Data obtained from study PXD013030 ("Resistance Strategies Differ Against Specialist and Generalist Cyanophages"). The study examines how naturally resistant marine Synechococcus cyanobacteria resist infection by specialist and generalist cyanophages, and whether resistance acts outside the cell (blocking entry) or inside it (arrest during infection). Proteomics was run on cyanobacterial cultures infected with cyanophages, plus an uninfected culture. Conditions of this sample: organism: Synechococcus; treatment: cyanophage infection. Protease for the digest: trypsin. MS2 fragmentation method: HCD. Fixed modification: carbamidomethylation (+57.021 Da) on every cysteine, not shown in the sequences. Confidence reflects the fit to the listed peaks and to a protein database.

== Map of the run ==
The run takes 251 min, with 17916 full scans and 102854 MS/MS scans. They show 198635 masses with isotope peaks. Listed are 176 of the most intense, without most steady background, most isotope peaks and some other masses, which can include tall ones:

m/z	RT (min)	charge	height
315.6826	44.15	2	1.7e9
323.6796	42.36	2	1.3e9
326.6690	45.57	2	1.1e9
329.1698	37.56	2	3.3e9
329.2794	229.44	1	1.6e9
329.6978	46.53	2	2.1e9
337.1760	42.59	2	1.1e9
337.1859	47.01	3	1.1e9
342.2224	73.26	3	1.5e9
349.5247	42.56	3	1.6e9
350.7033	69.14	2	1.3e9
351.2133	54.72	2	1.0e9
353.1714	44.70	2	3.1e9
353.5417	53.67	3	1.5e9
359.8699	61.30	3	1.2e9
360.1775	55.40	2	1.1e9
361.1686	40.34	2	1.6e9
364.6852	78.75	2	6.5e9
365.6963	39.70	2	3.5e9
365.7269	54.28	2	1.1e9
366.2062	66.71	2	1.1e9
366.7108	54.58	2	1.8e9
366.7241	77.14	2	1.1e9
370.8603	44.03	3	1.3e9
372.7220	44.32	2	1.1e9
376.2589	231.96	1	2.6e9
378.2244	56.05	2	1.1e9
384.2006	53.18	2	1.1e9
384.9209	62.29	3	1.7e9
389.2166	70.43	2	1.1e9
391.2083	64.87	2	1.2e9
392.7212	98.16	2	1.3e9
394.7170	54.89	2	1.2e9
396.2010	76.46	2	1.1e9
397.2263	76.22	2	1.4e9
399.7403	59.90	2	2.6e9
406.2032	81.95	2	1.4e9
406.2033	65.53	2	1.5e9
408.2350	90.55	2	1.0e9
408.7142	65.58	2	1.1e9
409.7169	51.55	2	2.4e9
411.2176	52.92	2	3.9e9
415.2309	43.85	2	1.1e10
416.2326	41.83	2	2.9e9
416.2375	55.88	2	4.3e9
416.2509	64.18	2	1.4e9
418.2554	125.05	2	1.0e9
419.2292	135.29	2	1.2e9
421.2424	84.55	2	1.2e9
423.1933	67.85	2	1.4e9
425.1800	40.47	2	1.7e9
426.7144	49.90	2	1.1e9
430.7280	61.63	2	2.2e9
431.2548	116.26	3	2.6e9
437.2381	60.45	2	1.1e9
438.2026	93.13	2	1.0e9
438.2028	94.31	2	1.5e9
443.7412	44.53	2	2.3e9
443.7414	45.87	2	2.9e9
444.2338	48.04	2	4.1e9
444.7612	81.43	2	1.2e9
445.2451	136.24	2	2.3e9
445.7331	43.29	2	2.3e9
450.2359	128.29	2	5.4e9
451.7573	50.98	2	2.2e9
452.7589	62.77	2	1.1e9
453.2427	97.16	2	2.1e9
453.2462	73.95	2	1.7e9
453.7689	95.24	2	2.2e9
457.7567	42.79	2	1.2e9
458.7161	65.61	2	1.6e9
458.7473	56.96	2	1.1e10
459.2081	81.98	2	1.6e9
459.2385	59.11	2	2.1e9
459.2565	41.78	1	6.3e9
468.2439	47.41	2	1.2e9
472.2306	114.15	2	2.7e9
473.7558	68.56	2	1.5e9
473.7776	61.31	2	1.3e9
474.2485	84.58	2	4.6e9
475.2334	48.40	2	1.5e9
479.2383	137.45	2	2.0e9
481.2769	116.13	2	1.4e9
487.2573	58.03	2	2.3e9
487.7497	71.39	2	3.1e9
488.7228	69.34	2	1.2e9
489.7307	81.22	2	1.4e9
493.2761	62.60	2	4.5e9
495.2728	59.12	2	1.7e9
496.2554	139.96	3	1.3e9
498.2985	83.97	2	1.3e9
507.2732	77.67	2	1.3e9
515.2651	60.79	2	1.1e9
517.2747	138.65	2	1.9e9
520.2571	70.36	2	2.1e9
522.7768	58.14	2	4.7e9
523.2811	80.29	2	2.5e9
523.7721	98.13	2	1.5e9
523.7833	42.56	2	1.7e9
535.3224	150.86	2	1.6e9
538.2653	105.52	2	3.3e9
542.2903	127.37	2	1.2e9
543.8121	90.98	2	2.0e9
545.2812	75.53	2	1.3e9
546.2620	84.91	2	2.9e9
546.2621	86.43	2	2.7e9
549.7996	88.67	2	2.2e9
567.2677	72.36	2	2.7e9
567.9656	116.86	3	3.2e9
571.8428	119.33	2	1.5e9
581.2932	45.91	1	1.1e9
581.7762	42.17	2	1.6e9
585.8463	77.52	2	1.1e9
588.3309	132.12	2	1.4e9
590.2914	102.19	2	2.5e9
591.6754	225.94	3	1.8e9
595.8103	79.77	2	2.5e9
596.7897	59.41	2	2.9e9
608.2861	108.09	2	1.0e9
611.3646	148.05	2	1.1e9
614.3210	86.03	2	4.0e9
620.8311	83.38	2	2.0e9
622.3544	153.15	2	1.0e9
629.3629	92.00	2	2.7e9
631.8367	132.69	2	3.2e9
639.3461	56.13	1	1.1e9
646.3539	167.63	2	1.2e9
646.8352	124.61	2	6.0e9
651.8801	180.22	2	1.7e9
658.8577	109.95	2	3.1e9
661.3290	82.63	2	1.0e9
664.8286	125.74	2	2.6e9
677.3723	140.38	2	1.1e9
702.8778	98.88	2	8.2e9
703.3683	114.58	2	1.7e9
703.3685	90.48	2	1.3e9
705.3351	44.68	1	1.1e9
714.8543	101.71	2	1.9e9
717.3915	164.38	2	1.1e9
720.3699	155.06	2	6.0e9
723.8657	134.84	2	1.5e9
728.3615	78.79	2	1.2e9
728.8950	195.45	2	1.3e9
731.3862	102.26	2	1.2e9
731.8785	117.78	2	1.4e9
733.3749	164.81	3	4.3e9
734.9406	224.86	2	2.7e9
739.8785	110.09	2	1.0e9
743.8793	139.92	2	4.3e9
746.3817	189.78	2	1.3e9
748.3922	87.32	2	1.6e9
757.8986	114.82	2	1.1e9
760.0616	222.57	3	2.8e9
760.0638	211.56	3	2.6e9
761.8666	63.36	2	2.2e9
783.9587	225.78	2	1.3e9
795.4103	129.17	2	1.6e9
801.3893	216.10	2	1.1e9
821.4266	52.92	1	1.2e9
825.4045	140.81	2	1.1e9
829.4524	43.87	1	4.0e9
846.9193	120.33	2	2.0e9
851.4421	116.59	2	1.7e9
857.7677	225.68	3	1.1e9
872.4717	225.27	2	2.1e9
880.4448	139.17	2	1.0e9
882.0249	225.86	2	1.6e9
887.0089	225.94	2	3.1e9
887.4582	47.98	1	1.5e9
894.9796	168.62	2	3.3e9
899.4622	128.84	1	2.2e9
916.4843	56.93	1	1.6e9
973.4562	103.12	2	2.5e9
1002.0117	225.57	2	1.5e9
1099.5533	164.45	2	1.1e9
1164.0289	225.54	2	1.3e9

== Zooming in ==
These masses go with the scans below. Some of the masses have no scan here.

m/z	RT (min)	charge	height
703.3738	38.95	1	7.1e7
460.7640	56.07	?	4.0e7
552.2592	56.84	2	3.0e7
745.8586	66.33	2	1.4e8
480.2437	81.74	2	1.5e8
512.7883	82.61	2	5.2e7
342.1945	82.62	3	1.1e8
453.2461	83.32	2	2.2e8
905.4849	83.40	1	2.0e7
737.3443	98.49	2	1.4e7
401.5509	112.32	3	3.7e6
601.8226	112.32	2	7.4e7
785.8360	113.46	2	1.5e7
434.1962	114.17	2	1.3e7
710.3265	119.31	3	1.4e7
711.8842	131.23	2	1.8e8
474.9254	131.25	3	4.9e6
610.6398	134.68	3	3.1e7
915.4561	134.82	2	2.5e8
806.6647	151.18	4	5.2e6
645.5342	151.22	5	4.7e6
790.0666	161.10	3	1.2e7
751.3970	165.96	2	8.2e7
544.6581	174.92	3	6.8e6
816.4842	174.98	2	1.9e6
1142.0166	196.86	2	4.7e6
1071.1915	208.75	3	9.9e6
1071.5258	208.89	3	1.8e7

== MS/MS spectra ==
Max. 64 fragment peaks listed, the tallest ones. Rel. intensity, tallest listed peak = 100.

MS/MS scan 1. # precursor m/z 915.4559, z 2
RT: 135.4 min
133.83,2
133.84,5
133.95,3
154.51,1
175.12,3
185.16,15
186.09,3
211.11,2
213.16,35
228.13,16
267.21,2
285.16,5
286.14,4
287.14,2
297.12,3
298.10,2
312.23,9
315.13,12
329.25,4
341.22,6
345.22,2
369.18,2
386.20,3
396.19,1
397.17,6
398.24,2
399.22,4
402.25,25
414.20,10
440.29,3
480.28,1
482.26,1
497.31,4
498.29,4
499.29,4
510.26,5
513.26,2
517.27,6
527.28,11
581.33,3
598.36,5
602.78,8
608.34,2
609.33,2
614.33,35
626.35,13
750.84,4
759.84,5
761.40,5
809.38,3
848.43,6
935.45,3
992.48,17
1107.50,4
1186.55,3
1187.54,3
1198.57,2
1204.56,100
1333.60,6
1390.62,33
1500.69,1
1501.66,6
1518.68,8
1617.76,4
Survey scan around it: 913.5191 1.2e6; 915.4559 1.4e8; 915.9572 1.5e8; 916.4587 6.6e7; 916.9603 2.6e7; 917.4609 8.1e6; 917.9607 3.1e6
What each peak is: [(175.12, "y(1)"), (185.16, "a(2)"), (186.09, "QG internal"), (213.16, "b(2)"), (228.13, "VQ internal"), (285.16, "VQG internal"), (297.12, "QGE-H2O internal"), (312.23, "b(3)"), (315.13, "QGE internal"), (341.22, "LVQ internal"), (345.22, "y(3)"), (398.24, "LVQG internal"), (402.25, "y(4)"), (414.20, "VQGE internal"), (440.29, "b(4)"), (480.28, "b(5)-NH3"), (497.31, "b(5)"), (517.27, "y(5)"), (598.36, "a(6)"), (602.78, "y(12)++"), (608.34, "b(6)-H2O"), (614.33, "y(6)"), (626.35, "b(6)"), (750.84, "y(15)-H2O++"), (759.84, "y(15)++"), (761.40, "y(7)"), (809.38, "y(16)++"), (848.43, "y(8)"), (935.45, "y(9)"), (992.48, "y(10)"), (1107.50, "y(11)"), (1186.55, "y(12)-H2O"), (1187.54, "y(12)-H2O isotope"), (1198.57, "b(12)-H2O"), (1204.56, "y(12)"), (1333.60, "y(13)"), (1390.62, "y(14)"), (1501.66, "y(15)-NH3"), (1518.68, "y(15)"), (1617.76, "y(16)")]
Interpretation: VLVQGEPDGSSFPS(+27.99)GGIR (90%)

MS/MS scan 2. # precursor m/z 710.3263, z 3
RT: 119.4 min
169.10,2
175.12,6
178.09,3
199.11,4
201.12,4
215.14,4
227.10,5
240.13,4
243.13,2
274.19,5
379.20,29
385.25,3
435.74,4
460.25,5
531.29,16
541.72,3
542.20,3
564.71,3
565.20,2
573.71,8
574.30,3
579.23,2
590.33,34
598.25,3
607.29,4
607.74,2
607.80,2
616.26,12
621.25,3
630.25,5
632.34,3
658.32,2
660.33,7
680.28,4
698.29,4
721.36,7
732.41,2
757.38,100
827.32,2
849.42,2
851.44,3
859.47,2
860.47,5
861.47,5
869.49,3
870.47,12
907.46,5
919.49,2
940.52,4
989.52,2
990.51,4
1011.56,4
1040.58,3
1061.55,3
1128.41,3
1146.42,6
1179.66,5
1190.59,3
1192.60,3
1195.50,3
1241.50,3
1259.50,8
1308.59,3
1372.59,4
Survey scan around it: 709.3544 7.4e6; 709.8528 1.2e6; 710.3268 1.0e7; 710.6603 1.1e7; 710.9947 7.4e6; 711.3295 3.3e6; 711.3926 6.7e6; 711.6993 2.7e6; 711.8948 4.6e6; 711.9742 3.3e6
What each peak is: [(175.12, "y(1)"), (199.11, "PE-CO internal"), (227.10, "PE internal"), (274.19, "y(2)"), (379.20, "y(7)++"), (435.74, "y(8)++"), (460.25, "y(4)"), (531.29, "y(5)"), (542.20, "b(4)"), (564.71, "b(10)-H2O++"), (565.20, "b(10)-NH3++"), (573.71, "b(10)++"), (621.25, "b(11)-H2O++"), (630.25, "b(11)++"), (660.33, "y(6)"), (680.28, "b(6)-H2O"), (698.29, "b(6)"), (757.38, "y(7)"), (827.32, "b(7)-H2O"), (849.42, "y(16)-H2O++"), (870.47, "y(8)"), (1040.58, "y(10)"), (1128.41, "b(10)-H2O"), (1146.42, "b(10)"), (1195.50, "b(11)-CH4SO"), (1241.50, "b(11)-H2O"), (1259.50, "b(11)"), (1308.59, "b(12)-CH4SO"), (1372.59, "b(12)")]
Interpretation: EM(+15.99)HQGVM(+15.99)EDGLLPEAGEVR (98%)

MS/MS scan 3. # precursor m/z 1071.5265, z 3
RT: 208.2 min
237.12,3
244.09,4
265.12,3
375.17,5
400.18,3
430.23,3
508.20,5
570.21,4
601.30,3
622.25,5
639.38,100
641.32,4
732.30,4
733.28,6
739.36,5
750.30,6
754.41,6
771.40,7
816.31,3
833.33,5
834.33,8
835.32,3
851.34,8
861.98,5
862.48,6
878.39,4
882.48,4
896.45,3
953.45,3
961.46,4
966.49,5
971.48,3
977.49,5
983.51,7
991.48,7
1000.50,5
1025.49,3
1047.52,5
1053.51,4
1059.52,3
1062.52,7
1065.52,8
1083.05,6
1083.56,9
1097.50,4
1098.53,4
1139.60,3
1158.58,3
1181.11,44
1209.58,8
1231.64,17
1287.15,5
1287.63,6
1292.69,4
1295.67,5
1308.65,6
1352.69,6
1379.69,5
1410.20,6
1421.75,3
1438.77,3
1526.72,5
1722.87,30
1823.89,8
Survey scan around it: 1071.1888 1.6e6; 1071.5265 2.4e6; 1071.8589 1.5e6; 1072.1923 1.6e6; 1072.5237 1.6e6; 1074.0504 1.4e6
What each peak is: [(237.12, "a(2)"), (244.09, "QD internal"), (265.12, "b(2)"), (375.17, "b(3)-H2O"), (508.20, "b(4)"), (622.25, "b(5)"), (639.38, "y(6)"), (732.30, "b(6)-H2O"), (733.28, "b(6)-NH3"), (750.30, "b(6)"), (754.41, "y(7)"), (833.33, "b(7)-H2O"), (834.33, "b(7)-NH3"), (851.34, "b(7)"), (966.49, "y(9)"), (1047.52, "y(19)++"), (1065.52, "parent-NH3+++"), (1083.05, "y(20)++"), (1083.56, "y(20)++ isotope"), (1181.11, "y(22)++"), (1231.64, "y(23)++"), (1287.15, "y(24)-NH3++"), (1292.69, "y(12)"), (1295.67, "y(24)++"), (1352.69, "y(25)++"), (1410.20, "y(26)++"), (1421.75, "y(13)")]
Interpretation: YTQDNQTPVAEMAVQ(+0.98)IEGLRPDDPPGQLK as its M+1 isotope (90%)

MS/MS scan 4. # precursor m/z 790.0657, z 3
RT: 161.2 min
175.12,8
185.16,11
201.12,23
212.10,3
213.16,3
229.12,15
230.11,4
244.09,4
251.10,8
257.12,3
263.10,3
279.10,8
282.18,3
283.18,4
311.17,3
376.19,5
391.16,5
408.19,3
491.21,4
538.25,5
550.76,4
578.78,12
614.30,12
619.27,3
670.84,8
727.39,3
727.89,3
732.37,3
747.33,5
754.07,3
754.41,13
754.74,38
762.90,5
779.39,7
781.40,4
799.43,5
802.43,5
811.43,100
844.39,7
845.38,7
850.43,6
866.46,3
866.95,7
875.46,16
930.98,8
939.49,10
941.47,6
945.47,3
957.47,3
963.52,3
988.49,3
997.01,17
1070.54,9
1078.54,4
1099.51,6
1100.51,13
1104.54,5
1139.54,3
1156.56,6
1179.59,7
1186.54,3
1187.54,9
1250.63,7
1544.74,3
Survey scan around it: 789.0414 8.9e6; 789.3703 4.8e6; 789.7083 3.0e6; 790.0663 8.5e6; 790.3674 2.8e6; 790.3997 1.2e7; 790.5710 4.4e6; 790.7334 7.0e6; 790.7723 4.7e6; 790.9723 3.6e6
What each peak is: [(175.12, "y(1)"), (201.12, "a(2)"), (212.10, "PGG internal"), (229.12, "b(2)"), (244.09, "DQ internal"), (257.12, "QQ internal"), (263.10, "FD internal"), (282.18, "PAL internal"), (376.19, "b(3)"), (391.16, "FDQ internal"), (491.21, "b(4)"), (578.78, "y(10)++"), (614.30, "y(11)++"), (619.27, "b(5)"), (670.84, "y(12)++"), (727.39, "y(13)++"), (727.89, "y(13)++ isotope"), (747.33, "b(6)"), (762.90, "y(14)++"), (802.43, "y(15)-H2O++"), (811.43, "y(15)++"), (844.39, "b(7)"), (845.38, "b(7) isotope"), (866.46, "y(16)-H2O++"), (866.95, "y(16)-NH3++"), (875.46, "y(16)++"), (930.98, "y(17)-NH3++"), (939.49, "y(17)++"), (945.47, "y(7)"), (988.49, "y(18)-NH3++"), (997.01, "y(18)++"), (1070.54, "y(19)++"), (1139.54, "y(10)-NH3"), (1156.56, "y(10)")]
Interpretation: DLFDQQPALIAPGGNAYT(+27.99)HRR (75%)

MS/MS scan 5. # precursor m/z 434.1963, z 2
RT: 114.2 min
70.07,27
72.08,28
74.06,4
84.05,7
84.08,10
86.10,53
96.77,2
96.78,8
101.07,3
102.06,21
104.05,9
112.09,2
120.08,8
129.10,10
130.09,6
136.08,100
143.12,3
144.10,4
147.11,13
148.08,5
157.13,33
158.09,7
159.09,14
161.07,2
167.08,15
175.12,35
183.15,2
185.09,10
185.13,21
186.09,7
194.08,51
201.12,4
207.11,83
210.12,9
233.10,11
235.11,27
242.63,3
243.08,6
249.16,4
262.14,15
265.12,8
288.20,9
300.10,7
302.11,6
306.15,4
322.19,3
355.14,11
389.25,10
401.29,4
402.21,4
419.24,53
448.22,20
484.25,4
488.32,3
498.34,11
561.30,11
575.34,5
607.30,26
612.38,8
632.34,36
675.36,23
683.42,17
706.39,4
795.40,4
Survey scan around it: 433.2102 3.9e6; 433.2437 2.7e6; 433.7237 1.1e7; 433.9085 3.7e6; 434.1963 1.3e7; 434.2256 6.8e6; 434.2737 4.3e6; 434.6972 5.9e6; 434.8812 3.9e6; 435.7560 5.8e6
What each peak is: [(70.07, "imm. P"), (84.05, "imm. E-H2O"), (102.06, "a(1)"), (104.05, "imm. M"), (112.09, "imm. R-NH3"), (120.08, "imm. F"), (158.09, "y(1)-NH3"), (175.12, "y(1)"), (233.10, "a(2)"), (243.08, "b(2)-H2O"), (300.10, "b(3)-H2O"), (322.19, "y(2)"), (402.21, "y(3)-NH3"), (419.24, "y(3)"), (607.30, "y(5)")]
Interpretation: EMGMPFR (95%)

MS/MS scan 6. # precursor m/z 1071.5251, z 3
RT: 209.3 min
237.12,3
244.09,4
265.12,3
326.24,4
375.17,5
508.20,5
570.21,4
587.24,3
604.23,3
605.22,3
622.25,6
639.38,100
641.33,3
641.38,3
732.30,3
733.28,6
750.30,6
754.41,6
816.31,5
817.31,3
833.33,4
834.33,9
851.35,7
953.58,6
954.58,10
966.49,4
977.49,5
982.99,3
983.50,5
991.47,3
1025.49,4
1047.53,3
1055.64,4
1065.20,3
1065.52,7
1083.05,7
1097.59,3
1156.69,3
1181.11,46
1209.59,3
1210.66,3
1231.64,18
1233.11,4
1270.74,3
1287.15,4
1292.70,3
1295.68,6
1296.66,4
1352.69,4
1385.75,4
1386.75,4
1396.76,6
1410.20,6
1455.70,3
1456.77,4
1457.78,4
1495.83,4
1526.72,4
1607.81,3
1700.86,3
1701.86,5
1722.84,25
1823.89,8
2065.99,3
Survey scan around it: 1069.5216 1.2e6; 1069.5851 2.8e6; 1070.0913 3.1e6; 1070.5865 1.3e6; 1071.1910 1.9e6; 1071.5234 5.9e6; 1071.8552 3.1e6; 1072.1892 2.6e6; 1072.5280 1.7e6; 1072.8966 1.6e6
What each peak is: [(237.12, "a(2)"), (244.09, "QD internal"), (265.12, "b(2)"), (375.17, "b(3)-H2O"), (508.20, "b(4)"), (604.23, "b(5)-H2O"), (605.22, "b(5)-NH3"), (622.25, "b(5)"), (639.38, "y(6)"), (732.30, "b(6)-H2O"), (733.28, "b(6)-NH3"), (750.30, "b(6)"), (754.41, "y(7)"), (833.33, "b(7)-H2O"), (834.33, "b(7)-NH3"), (851.35, "b(7)"), (966.49, "y(9)"), (1047.53, "y(19)++"), (1065.20, "parent-H2O+++"), (1065.52, "parent-NH3+++"), (1083.05, "y(20)++"), (1181.11, "y(22)++"), (1231.64, "y(23)++"), (1287.15, "y(24)-NH3++"), (1292.70, "y(12)"), (1295.68, "y(24)++"), (1352.69, "y(25)++"), (1410.20, "y(26)++")]
Interpretation: YTQDNQTPVAEMAVQ(+0.98)IEGLRPDDPPGQLK as its M+1 isotope (90%)

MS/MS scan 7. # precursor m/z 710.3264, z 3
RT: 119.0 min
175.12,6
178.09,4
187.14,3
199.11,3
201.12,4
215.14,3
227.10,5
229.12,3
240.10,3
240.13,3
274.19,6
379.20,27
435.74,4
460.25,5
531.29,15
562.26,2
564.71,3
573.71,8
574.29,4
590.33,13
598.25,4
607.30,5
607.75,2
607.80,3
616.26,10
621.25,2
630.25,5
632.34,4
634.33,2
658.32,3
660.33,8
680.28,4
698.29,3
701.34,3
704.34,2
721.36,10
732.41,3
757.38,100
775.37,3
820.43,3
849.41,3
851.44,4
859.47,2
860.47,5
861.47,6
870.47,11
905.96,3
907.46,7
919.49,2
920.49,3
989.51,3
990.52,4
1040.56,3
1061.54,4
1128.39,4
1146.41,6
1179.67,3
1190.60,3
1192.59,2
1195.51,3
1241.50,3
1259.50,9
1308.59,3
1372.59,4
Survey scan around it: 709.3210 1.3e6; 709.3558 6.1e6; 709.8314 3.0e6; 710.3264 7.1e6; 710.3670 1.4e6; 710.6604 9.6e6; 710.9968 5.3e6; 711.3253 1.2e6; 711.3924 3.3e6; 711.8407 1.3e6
The same precursor as scan 2 and at about the same time. Recurring here: that scan's y(2), y(4), y(5), y(6), y(7), y(7)++, y(8) and y(8)++.
What each peak is: [(175.12, "y(1)"), (199.11, "PE-CO internal"), (201.12, "EV-CO internal"), (227.10, "PE internal"), (229.12, "EV internal"), (274.19, "y(2)"), (379.20, "y(7)++"), (435.74, "y(8)++"), (460.25, "y(4)"), (531.29, "y(5)"), (564.71, "b(10)-H2O++"), (573.71, "b(10)++"), (621.25, "b(11)-H2O++"), (630.25, "b(11)++"), (660.33, "y(6)"), (680.28, "b(6)-H2O"), (698.29, "b(6)"), (757.38, "y(7)"), (849.41, "y(16)-H2O++"), (870.47, "y(8)"), (1146.41, "b(10)"), (1195.51, "b(11)-CH4SO"), (1241.50, "b(11)-H2O"), (1259.50, "b(11)"), (1308.59, "b(12)-CH4SO"), (1372.59, "b(12)")]
Interpretation: EM(+15.99)HQGVM(+15.99)EDGLLPEAGEVR (98%)

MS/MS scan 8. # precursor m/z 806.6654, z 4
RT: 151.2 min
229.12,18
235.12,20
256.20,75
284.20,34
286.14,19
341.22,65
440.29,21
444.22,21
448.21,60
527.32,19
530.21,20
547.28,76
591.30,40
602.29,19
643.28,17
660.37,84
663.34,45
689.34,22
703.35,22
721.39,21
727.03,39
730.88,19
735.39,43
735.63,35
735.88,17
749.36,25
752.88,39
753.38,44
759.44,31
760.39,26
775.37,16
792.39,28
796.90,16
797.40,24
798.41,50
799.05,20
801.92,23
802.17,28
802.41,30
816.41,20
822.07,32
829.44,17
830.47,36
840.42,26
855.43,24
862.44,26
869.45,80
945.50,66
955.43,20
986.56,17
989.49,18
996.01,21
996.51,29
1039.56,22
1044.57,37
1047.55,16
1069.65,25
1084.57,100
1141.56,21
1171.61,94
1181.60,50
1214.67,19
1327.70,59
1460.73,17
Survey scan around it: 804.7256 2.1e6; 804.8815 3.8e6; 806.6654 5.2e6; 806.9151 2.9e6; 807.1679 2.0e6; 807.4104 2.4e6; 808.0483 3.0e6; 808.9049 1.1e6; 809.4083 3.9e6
What each peak is: [(284.20, "AVI internal"), (286.14, "b(3)"), (448.21, "y(4)"), (547.28, "y(5)"), (660.37, "y(6)"), (759.44, "y(7)"), (830.47, "y(8)"), (855.43, "b(17)-H2O++"), (945.50, "y(9)"), (1044.57, "y(10)"), (1047.55, "b(10)")]
Interpretation: EGVPHTVIVDNAGGHLMQHGQVDAVIVGTDR as its M+2 isotope (85%)

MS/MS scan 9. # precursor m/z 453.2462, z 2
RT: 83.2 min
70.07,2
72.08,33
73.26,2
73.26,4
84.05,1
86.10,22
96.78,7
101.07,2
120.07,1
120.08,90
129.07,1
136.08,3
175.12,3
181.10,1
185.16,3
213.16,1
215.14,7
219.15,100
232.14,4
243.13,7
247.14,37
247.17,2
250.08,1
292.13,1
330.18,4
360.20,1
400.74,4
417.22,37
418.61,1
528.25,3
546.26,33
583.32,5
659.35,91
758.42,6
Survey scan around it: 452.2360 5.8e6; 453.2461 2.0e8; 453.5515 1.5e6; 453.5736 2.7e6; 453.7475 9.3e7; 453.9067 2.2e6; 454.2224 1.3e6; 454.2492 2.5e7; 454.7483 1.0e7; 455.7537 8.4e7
What each peak is: [(72.08, "imm. V"), (84.05, "imm. E-H2O"), (86.10, "imm. L/I"), (101.07, "imm. Q"), (120.08, "imm. F"), (175.12, "y(1)"), (185.16, "VL-CO internal"), (213.16, "VL internal"), (215.14, "LE-CO internal"), (219.15, "a(2)"), (232.14, "y(2)"), (243.13, "LE internal"), (247.14, "b(2)"), (330.18, "y(6)++"), (360.20, "y(3)"), (417.22, "y(4)"), (528.25, "y(5)-H2O"), (546.26, "y(5)"), (659.35, "y(6)"), (758.42, "y(7)")]
Interpretation: FVLEGQGR (99%)

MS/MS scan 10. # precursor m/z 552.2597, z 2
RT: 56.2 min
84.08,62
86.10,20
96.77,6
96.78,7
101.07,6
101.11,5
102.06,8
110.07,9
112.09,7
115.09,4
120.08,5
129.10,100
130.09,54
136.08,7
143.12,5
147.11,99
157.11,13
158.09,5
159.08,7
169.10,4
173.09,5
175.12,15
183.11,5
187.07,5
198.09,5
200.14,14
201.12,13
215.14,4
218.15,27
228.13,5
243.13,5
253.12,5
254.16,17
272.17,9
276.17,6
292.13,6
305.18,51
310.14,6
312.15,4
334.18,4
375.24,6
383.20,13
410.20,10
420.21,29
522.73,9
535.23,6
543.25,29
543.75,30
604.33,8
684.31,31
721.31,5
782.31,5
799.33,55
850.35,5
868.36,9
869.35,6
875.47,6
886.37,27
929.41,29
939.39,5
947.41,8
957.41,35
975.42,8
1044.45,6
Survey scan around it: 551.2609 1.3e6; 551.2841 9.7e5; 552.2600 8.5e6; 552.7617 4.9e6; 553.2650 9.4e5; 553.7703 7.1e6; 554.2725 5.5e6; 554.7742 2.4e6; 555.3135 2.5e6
What each peak is: none
Interpretation: none found

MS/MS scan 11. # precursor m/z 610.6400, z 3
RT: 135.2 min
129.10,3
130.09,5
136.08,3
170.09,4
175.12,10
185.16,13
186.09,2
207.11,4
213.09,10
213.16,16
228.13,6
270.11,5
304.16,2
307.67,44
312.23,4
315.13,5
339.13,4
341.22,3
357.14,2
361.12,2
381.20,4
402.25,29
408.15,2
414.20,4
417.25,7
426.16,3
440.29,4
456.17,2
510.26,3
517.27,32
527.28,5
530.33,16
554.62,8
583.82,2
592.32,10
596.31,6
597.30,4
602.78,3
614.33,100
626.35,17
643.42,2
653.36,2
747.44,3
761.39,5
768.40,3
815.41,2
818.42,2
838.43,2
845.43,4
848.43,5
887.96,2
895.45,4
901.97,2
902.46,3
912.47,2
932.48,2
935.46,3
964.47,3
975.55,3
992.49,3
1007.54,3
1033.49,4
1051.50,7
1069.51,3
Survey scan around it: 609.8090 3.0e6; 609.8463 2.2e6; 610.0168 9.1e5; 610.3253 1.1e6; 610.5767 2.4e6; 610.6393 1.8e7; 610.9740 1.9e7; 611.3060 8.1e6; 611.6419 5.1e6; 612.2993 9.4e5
Same neutral mass as scan 1, at another charge and at about the same time. Shared peaks include scan 1's y(1), y(4), y(5), y(6), y(7), y(8), y(9) and y(12)++.
What each peak is: [(175.12, "y(1)"), (185.16, "a(2)"), (186.09, "QG internal"), (213.09, "PD internal"), (213.16, "b(2)"), (228.13, "VQ internal"), (270.11, "PDG internal"), (307.67, "y(6)++"), (312.23, "b(3)"), (315.13, "QGE internal"), (341.22, "LVQ internal"), (357.14, "PDGS internal"), (381.20, "y(7)++"), (402.25, "y(4)"), (414.20, "VQGE internal"), (440.29, "b(4)"), (517.27, "y(5)"), (596.31, "y(6)-H2O"), (597.30, "y(6)-NH3"), (602.78, "y(12)++"), (614.33, "y(6)"), (626.35, "b(6)"), (761.39, "y(7)"), (838.43, "b(8)"), (848.43, "y(8)"), (895.45, "b(9)"), (935.46, "y(9)"), (964.47, "b(10)-H2O"), (1051.50, "b(11)-H2O"), (1069.51, "b(11)")]
Interpretation: VLVQGEPDGSSFPS(+27.99)GGIR (90%)

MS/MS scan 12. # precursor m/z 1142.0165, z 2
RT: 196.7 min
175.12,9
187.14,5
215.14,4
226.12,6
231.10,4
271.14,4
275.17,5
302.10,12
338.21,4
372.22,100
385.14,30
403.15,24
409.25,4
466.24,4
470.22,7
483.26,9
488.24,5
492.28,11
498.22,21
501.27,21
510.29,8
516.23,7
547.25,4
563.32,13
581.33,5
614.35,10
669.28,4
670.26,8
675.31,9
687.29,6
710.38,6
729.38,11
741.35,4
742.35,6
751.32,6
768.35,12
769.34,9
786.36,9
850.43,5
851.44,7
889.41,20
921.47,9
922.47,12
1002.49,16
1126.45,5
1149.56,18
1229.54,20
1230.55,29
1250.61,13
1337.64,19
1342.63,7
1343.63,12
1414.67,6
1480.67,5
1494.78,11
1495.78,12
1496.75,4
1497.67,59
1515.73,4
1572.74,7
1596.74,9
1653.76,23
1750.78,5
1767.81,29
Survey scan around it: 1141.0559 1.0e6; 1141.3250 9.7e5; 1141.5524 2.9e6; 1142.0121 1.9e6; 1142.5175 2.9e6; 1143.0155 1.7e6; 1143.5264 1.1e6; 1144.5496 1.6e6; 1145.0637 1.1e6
What each peak is: [(187.14, "TI-CO internal"), (215.14, "TI internal"), (226.12, "PGA internal"), (271.14, "NGV internal"), (275.17, "y(3)"), (302.10, "b(3)"), (372.22, "y(4)"), (385.14, "b(4)-H2O"), (403.15, "b(4)"), (483.26, "y(5)-H2O"), (488.24, "a(5)"), (498.22, "b(5)-H2O"), (501.27, "y(5)"), (516.23, "b(5)"), (614.35, "y(6)"), (669.28, "b(7)-H2O"), (670.26, "b(7)-NH3"), (687.29, "b(7)"), (729.38, "y(7)"), (768.35, "b(8)-H2O"), (769.34, "b(8)-NH3"), (786.36, "b(8)"), (889.41, "y(8)"), (1002.49, "y(9)"), (1149.56, "y(10)"), (1250.61, "y(11)"), (1337.64, "y(12)"), (1497.67, "y(13)"), (1596.74, "y(14)"), (1653.76, "y(15)"), (1750.78, "y(16)-NH3"), (1767.81, "y(16)")]
Interpretation: (+42.01)-DGSTINGVCSTFLCDIEPGAK (65%)

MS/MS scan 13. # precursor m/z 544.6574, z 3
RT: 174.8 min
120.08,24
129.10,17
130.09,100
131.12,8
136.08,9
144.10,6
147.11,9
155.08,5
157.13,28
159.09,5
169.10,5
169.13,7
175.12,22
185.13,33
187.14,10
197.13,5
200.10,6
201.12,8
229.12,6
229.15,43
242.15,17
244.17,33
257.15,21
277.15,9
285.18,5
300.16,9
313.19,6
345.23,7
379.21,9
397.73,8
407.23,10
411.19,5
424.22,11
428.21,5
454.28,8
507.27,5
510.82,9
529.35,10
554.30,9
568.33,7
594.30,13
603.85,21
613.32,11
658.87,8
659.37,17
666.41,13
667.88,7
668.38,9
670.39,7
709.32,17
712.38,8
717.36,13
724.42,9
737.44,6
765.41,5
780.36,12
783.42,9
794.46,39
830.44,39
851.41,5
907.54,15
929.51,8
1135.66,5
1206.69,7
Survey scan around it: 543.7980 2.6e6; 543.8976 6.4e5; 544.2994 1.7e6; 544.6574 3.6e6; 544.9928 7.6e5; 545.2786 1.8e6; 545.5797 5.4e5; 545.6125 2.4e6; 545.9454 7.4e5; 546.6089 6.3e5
What each peak is: [(157.13, "a(2)"), (175.12, "y(1)"), (185.13, "b(2)"), (242.15, "LGA internal"), (300.16, "ADL internal"), (313.19, "ALQ internal"), (345.23, "y(3)"), (379.21, "LGAH internal"), (397.73, "y(8)++"), (428.21, "LQAD internal"), (454.28, "y(9)++"), (510.82, "y(10)++"), (529.35, "y(5)"), (568.33, "y(11)++"), (603.85, "y(12)++"), (658.87, "y(13)-H2O++"), (659.37, "y(13)-NH3++"), (666.41, "y(6)"), (667.88, "y(13)++"), (668.38, "y(13)++ isotope"), (724.42, "y(14)++"), (737.44, "y(7)"), (794.46, "y(8)"), (907.54, "y(9)"), (1135.66, "y(11)"), (1206.69, "y(12)")]
Interpretation: IALQADLLGAHALGIR (99%)

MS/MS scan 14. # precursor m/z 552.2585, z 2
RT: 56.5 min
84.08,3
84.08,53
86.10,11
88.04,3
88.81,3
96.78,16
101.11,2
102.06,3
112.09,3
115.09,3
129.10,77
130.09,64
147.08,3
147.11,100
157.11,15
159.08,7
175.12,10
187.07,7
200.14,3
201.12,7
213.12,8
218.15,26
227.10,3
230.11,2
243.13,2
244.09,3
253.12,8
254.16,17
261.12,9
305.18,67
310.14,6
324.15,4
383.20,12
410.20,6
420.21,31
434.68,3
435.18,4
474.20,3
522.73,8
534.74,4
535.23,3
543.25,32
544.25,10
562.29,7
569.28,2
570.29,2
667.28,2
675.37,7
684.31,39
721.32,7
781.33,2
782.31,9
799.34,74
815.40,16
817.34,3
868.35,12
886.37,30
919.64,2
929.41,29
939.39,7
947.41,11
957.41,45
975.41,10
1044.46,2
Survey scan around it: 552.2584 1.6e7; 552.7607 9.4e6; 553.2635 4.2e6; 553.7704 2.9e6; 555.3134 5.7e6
What each peak is: none
Interpretation: no reliable match

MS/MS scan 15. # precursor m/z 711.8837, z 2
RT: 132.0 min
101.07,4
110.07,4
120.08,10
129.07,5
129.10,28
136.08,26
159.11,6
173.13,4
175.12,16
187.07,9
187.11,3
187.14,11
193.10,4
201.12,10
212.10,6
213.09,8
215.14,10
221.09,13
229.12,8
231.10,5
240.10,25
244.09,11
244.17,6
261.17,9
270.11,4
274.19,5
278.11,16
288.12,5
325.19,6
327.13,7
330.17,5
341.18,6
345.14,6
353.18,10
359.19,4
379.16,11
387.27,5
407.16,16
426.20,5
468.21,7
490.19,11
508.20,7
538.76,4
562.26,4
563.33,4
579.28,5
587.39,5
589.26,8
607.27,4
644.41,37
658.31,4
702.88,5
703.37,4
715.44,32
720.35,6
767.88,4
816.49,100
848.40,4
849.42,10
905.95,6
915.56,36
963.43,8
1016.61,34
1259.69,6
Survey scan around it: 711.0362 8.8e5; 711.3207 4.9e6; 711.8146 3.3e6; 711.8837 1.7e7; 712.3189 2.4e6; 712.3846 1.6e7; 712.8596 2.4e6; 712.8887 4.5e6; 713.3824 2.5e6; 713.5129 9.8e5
What each peak is: [(101.07, "AG-CO internal"), (129.07, "AG internal"), (136.08, "imm. Y"), (159.11, "VS-CO internal"), (173.13, "TV-CO internal"), (175.12, "y(1)"), (187.07, "GE internal"), (187.11, "VS internal"), (193.10, "a(2)"), (201.12, "TV internal"), (213.09, "ET-H2O internal"), (221.09, "b(2)"), (231.10, "ET internal"), (244.09, "GGE internal"), (270.11, "GET-H2O internal"), (278.11, "b(3)"), (288.12, "GET internal"), (330.17, "ETV internal"), (345.14, "GGET internal"), (359.19, "TVSA internal"), (379.16, "a(4)"), (407.16, "b(4)"), (490.19, "b(5)-H2O"), (508.20, "b(5)"), (579.28, "a(6)"), (589.26, "b(6)-H2O"), (607.27, "b(6)"), (702.88, "parent-H2O++"), (703.37, "parent-NH3++"), (816.49, "y(8)"), (915.56, "y(9)"), (1016.61, "y(10)"), (1259.69, "y(13)")]
Interpretation: YGGETVSAGSILIR (98%)

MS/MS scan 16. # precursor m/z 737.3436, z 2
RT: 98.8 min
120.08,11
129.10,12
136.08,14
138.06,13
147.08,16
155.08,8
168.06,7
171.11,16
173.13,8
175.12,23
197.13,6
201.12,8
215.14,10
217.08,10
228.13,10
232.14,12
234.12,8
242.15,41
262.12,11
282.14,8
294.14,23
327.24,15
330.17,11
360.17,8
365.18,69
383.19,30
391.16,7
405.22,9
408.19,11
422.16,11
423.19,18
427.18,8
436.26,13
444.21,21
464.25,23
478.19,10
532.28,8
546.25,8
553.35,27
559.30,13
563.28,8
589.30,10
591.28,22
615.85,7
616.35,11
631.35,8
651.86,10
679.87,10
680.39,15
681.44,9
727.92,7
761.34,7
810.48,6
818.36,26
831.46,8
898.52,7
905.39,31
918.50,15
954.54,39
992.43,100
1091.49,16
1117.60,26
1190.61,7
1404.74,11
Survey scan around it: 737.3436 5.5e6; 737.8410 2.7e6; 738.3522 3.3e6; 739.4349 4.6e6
What each peak is: [(175.12, "y(1)"), (232.14, "y(2)"), (282.14, "b(3)"), (365.18, "b(4)-H2O"), (383.19, "b(4)"), (464.25, "b(5)-H2O"), (546.25, "y(11)++"), (589.30, "y(5)"), (761.34, "y(7)"), (818.36, "y(8)"), (905.39, "y(9)"), (992.43, "y(10)"), (1091.49, "y(11)")]
Interpretation: (-17.03)-QVATVSSGGDEEVGR (99%)

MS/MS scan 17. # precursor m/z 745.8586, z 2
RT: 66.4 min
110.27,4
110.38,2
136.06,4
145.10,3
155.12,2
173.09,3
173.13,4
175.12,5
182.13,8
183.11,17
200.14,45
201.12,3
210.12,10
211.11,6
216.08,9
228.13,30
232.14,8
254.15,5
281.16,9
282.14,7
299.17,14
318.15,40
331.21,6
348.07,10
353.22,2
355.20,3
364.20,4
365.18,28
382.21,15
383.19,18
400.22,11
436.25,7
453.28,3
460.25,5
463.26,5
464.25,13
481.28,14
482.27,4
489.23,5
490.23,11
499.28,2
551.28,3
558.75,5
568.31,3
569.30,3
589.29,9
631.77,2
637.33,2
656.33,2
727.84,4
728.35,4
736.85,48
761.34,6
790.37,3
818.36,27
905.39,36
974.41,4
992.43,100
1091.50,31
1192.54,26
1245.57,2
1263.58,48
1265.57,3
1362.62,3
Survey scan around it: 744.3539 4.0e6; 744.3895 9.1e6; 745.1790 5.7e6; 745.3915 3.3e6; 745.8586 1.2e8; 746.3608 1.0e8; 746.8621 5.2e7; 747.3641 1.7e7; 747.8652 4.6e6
Against scan 16, the neutral mass is about 17.03 Da heavier. The peaks in common include that scan's y(1), y(2), y(5), y(7), y(8), y(9), y(10) and y(11). Shifted by that mass: scan 16's b(3) to 299.17, b(4) to 400.22.
What each peak is: [(145.10, "AT-CO internal"), (173.09, "AT internal"), (173.13, "TV-CO internal"), (175.12, "y(1)"), (183.11, "TV-H2O internal"), (200.14, "a(2)"), (201.12, "TV internal"), (210.12, "b(2)-H2O"), (211.11, "b(2)-NH3"), (228.13, "b(2)"), (232.14, "y(2)"), (281.16, "b(3)-H2O"), (282.14, "b(3)-NH3"), (299.17, "b(3)"), (331.21, "y(3)"), (382.21, "b(4)-H2O"), (383.19, "b(4)-NH3"), (400.22, "b(4)"), (460.25, "y(4)"), (481.28, "b(5)-H2O"), (499.28, "b(5)"), (568.31, "b(6)-H2O"), (569.30, "b(6)-NH3"), (589.29, "y(5)"), (656.33, "b(7)-NH3"), (736.85, "parent-H2O++"), (761.34, "y(7)"), (818.36, "y(8)"), (905.39, "y(9)"), (974.41, "y(10)-H2O"), (992.43, "y(10)"), (1091.50, "y(11)"), (1192.54, "y(12)"), (1245.57, "y(13)-H2O"), (1263.58, "y(13)")]
Interpretation: QVATVSSGGDEEVGR (99%)

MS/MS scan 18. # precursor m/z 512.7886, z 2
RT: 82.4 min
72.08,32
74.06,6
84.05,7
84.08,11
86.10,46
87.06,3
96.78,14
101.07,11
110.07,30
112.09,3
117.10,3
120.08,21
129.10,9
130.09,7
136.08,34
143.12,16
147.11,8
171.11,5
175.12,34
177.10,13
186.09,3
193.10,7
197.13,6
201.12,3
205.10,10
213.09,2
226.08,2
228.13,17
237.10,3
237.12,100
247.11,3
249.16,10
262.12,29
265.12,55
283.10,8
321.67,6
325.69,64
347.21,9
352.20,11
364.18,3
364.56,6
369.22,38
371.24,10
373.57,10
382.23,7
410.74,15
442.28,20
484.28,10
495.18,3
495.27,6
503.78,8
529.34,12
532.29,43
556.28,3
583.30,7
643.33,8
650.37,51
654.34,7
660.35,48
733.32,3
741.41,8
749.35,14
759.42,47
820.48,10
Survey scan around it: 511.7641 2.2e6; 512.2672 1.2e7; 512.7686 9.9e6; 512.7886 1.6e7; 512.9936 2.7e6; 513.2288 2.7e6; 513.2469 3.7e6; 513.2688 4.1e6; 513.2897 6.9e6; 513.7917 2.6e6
What each peak is: [(72.08, "imm. V"), (86.10, "imm. L/I"), (110.07, "imm. H"), (112.09, "imm. R-NH3"), (120.08, "imm. F"), (143.12, "GI-CO internal"), (171.11, "GI internal"), (175.12, "y(1)"), (177.10, "a(2)"), (197.13, "PV internal"), (205.10, "b(2)"), (262.12, "b(3)"), (325.69, "y(6)++"), (371.24, "y(3)"), (382.23, "y(7)++"), (410.74, "y(8)++"), (442.28, "y(4)"), (484.28, "y(9)++"), (503.78, "parent-H2O++"), (583.30, "b(6)"), (650.37, "y(6)"), (654.34, "b(7)"), (820.48, "y(8)")]
Interpretation: GFGIHAAPVR (99%)

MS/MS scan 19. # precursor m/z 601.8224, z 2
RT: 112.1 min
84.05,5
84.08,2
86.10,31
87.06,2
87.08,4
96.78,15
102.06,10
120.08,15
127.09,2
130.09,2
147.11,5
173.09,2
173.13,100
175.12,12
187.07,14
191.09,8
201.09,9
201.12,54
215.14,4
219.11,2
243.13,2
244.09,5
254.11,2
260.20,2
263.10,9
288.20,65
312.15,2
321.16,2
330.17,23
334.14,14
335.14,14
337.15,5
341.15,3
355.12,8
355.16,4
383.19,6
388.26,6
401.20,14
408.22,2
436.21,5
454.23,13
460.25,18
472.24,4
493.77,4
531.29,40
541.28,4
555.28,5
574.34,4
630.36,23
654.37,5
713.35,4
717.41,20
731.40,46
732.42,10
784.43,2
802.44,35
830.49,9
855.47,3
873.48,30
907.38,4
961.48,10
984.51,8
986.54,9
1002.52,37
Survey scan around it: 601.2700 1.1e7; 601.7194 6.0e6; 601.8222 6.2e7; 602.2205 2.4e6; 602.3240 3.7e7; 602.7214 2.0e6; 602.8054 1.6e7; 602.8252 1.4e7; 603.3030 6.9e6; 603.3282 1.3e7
What each peak is: [(84.05, "imm. E-H2O"), (86.10, "imm. L/I"), (102.06, "imm. E"), (173.09, "AT internal"), (173.13, "a(2)"), (175.12, "y(1)"), (201.09, "EA internal"), (201.12, "b(2)"), (215.14, "IE-CO internal"), (243.13, "IE internal"), (244.09, "AGD internal"), (288.20, "y(2)"), (312.15, "b(3)-H2O"), (330.17, "b(3)"), (383.19, "b(4)-H2O"), (401.20, "b(4)"), (454.23, "b(5)-H2O"), (460.25, "y(4)"), (472.24, "b(5)"), (531.29, "y(5)"), (555.28, "b(6)-H2O"), (630.36, "y(6)"), (731.40, "y(7)"), (784.43, "y(8)-H2O"), (802.44, "y(8)"), (855.47, "y(9)-H2O"), (873.48, "y(9)"), (984.51, "y(10)-H2O"), (1002.52, "y(10)")]
Interpretation: SIEAATVAGDIR (99%)

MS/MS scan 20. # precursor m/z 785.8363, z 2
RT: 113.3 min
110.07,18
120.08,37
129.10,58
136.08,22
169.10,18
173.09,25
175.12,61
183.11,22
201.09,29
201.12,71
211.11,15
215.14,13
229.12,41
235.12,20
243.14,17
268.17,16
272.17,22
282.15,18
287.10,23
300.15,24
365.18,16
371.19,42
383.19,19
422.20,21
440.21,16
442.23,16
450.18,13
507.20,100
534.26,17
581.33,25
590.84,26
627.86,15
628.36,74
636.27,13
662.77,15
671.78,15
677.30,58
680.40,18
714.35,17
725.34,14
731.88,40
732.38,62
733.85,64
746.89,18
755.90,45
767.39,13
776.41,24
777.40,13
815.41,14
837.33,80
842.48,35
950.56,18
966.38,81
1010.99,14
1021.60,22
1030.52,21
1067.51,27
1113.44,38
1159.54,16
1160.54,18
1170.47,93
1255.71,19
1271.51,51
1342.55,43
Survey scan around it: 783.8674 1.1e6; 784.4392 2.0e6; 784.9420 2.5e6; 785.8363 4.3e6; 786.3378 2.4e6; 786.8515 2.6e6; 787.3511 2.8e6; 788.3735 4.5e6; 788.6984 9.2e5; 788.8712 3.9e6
What each peak is: [(120.08, "imm. F"), (173.09, "AT internal"), (175.12, "y(1)"), (201.12, "a(2)"), (211.11, "b(2)-H2O"), (229.12, "b(2)"), (282.15, "b(3)-H2O"), (300.15, "b(3)"), (383.19, "b(4)-H2O"), (440.21, "b(5)-H2O"), (450.18, "y(3)"), (507.20, "y(4)"), (662.77, "y(12)-H2O++"), (671.78, "y(12)++"), (677.30, "y(6)"), (837.33, "y(7)"), (966.38, "y(8)"), (1113.44, "y(9)"), (1170.47, "y(10)"), (1271.51, "y(11)"), (1342.55, "y(12)")]
Interpretation: EVATGFECGIGCDR (99%)

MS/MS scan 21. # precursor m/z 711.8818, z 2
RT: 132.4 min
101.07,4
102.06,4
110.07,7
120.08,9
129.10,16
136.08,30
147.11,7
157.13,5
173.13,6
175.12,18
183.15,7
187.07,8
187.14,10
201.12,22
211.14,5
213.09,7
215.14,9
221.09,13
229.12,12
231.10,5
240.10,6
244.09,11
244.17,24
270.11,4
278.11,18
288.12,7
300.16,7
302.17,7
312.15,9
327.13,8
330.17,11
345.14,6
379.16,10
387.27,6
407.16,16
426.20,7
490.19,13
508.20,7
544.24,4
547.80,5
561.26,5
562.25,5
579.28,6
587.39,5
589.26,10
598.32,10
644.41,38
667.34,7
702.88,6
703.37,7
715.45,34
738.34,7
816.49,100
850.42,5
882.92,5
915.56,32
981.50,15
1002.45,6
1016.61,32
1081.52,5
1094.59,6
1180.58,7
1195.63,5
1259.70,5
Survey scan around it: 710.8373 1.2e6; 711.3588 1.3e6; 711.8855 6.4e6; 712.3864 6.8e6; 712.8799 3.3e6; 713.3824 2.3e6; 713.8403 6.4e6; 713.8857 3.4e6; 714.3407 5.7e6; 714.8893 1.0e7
Same precursor as scan 15 and at about the same time. Shared peaks include scan 15's b(3), b(4), b(5), y(1), y(8), y(9), y(10) and y(13).
What each peak is: [(102.06, "imm. E"), (136.08, "imm. Y"), (173.13, "TV-CO internal"), (175.12, "y(1)"), (187.07, "GE internal"), (201.12, "TV internal"), (213.09, "ET-H2O internal"), (221.09, "b(2)"), (231.10, "ET internal"), (244.09, "GGE internal"), (270.11, "GET-H2O internal"), (278.11, "b(3)"), (288.12, "GET internal"), (330.17, "ETV internal"), (345.14, "GGET internal"), (379.16, "a(4)"), (407.16, "b(4)"), (490.19, "b(5)-H2O"), (508.20, "b(5)"), (702.88, "parent-H2O++"), (703.37, "parent-NH3++"), (816.49, "y(8)"), (915.56, "y(9)"), (1016.61, "y(10)"), (1259.70, "y(13)")]
Interpretation: YGGETVSAGSILIR (95%)

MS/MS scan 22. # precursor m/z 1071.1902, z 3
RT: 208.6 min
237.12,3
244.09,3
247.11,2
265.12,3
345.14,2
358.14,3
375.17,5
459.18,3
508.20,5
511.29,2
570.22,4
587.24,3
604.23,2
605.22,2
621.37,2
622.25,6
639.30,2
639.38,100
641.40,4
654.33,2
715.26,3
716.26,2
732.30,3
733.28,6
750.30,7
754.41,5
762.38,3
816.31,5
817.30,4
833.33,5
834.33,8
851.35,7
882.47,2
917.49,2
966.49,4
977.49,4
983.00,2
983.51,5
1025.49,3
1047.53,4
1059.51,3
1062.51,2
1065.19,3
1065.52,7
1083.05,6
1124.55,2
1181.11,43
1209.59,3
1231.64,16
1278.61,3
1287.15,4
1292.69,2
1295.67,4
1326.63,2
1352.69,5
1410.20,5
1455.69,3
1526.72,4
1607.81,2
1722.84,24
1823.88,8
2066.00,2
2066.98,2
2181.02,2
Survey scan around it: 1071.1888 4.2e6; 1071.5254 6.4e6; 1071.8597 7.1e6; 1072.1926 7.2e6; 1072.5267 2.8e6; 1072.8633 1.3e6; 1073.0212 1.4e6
What each peak is: [(237.12, "a(2)"), (244.09, "QD internal"), (247.11, "b(2)-H2O"), (265.12, "b(2)"), (345.14, "TQD internal"), (358.14, "QDN internal"), (375.17, "b(3)-H2O"), (459.18, "TQDN internal"), (508.20, "b(4)"), (604.23, "b(5)-H2O"), (605.22, "b(5)-NH3"), (622.25, "b(5)"), (639.38, "y(6)"), (732.30, "b(6)-H2O"), (733.28, "b(6)-NH3"), (750.30, "b(6)"), (754.41, "y(7)"), (834.33, "b(7)-NH3"), (851.35, "b(7)"), (917.49, "y(17)++"), (966.49, "y(9)"), (983.00, "y(18)++"), (983.51, "y(18)++ isotope"), (1047.53, "y(19)++"), (1065.19, "parent-H2O+++"), (1065.52, "parent-NH3+++"), (1083.05, "y(20)++"), (1181.11, "y(22)++"), (1231.64, "y(23)++"), (1287.15, "y(24)-NH3++"), (1292.69, "y(12)"), (1295.67, "y(24)++"), (1326.63, "b(24)-H2O++"), (1352.69, "y(25)++"), (1410.20, "y(26)++")]
Interpretation: YTQDNQTPVAEMAVQ(+0.98)IEGLRPDDPPGQLK (90%)

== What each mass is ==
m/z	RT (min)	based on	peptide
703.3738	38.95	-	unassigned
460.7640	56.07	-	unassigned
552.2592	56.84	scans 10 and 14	unassigned
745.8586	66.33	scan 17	QVATVSSGGDEEVGR
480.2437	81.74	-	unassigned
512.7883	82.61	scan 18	GFGIHAAPVR
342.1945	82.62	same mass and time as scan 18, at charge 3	GFGIHAAPVR
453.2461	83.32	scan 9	FVLEGQGR
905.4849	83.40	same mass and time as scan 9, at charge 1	FVLEGQGR
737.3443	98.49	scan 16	(-17.03)-QVATVSSGGDEEVGR
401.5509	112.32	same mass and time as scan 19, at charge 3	SIEAATVAGDIR
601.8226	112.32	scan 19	SIEAATVAGDIR
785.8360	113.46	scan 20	EVATGFECGIGCDR
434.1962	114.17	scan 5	EMGMPFR
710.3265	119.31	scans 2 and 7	EM(+15.99)HQGVM(+15.99)EDGLLPEAGEVR
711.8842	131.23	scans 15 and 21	YGGETVSAGSILIR
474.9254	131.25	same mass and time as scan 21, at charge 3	YGGETVSAGSILIR
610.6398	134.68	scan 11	VLVQGEPDGSSFPS(+27.99)GGIR
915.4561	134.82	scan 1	VLVQGEPDGSSFPS(+27.99)GGIR
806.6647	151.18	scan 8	EGVPHTVIVDNAGGHLMQHGQVDAVIVGTDR as its M+2 isotope
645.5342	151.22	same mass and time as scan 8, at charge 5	EGVPHTVIVDNAGGHLMQHGQVDAVIVGTDR as its M+2 isotope
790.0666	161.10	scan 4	DLFDQQPALIAPGGNAYT(+27.99)HRR (uncertain)
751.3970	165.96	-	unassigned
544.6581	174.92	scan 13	IALQADLLGAHALGIR
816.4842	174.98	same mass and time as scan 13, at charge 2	IALQADLLGAHALGIR
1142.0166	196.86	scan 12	(+42.01)-DGSTINGVCSTFLCDIEPGAK (uncertain)
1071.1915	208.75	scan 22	YTQDNQTPVAEMAVQ(+0.98)IEGLRPDDPPGQLK
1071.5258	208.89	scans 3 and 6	YTQDNQTPVAEMAVQ(+0.98)IEGLRPDDPPGQLK as its M+1 isotope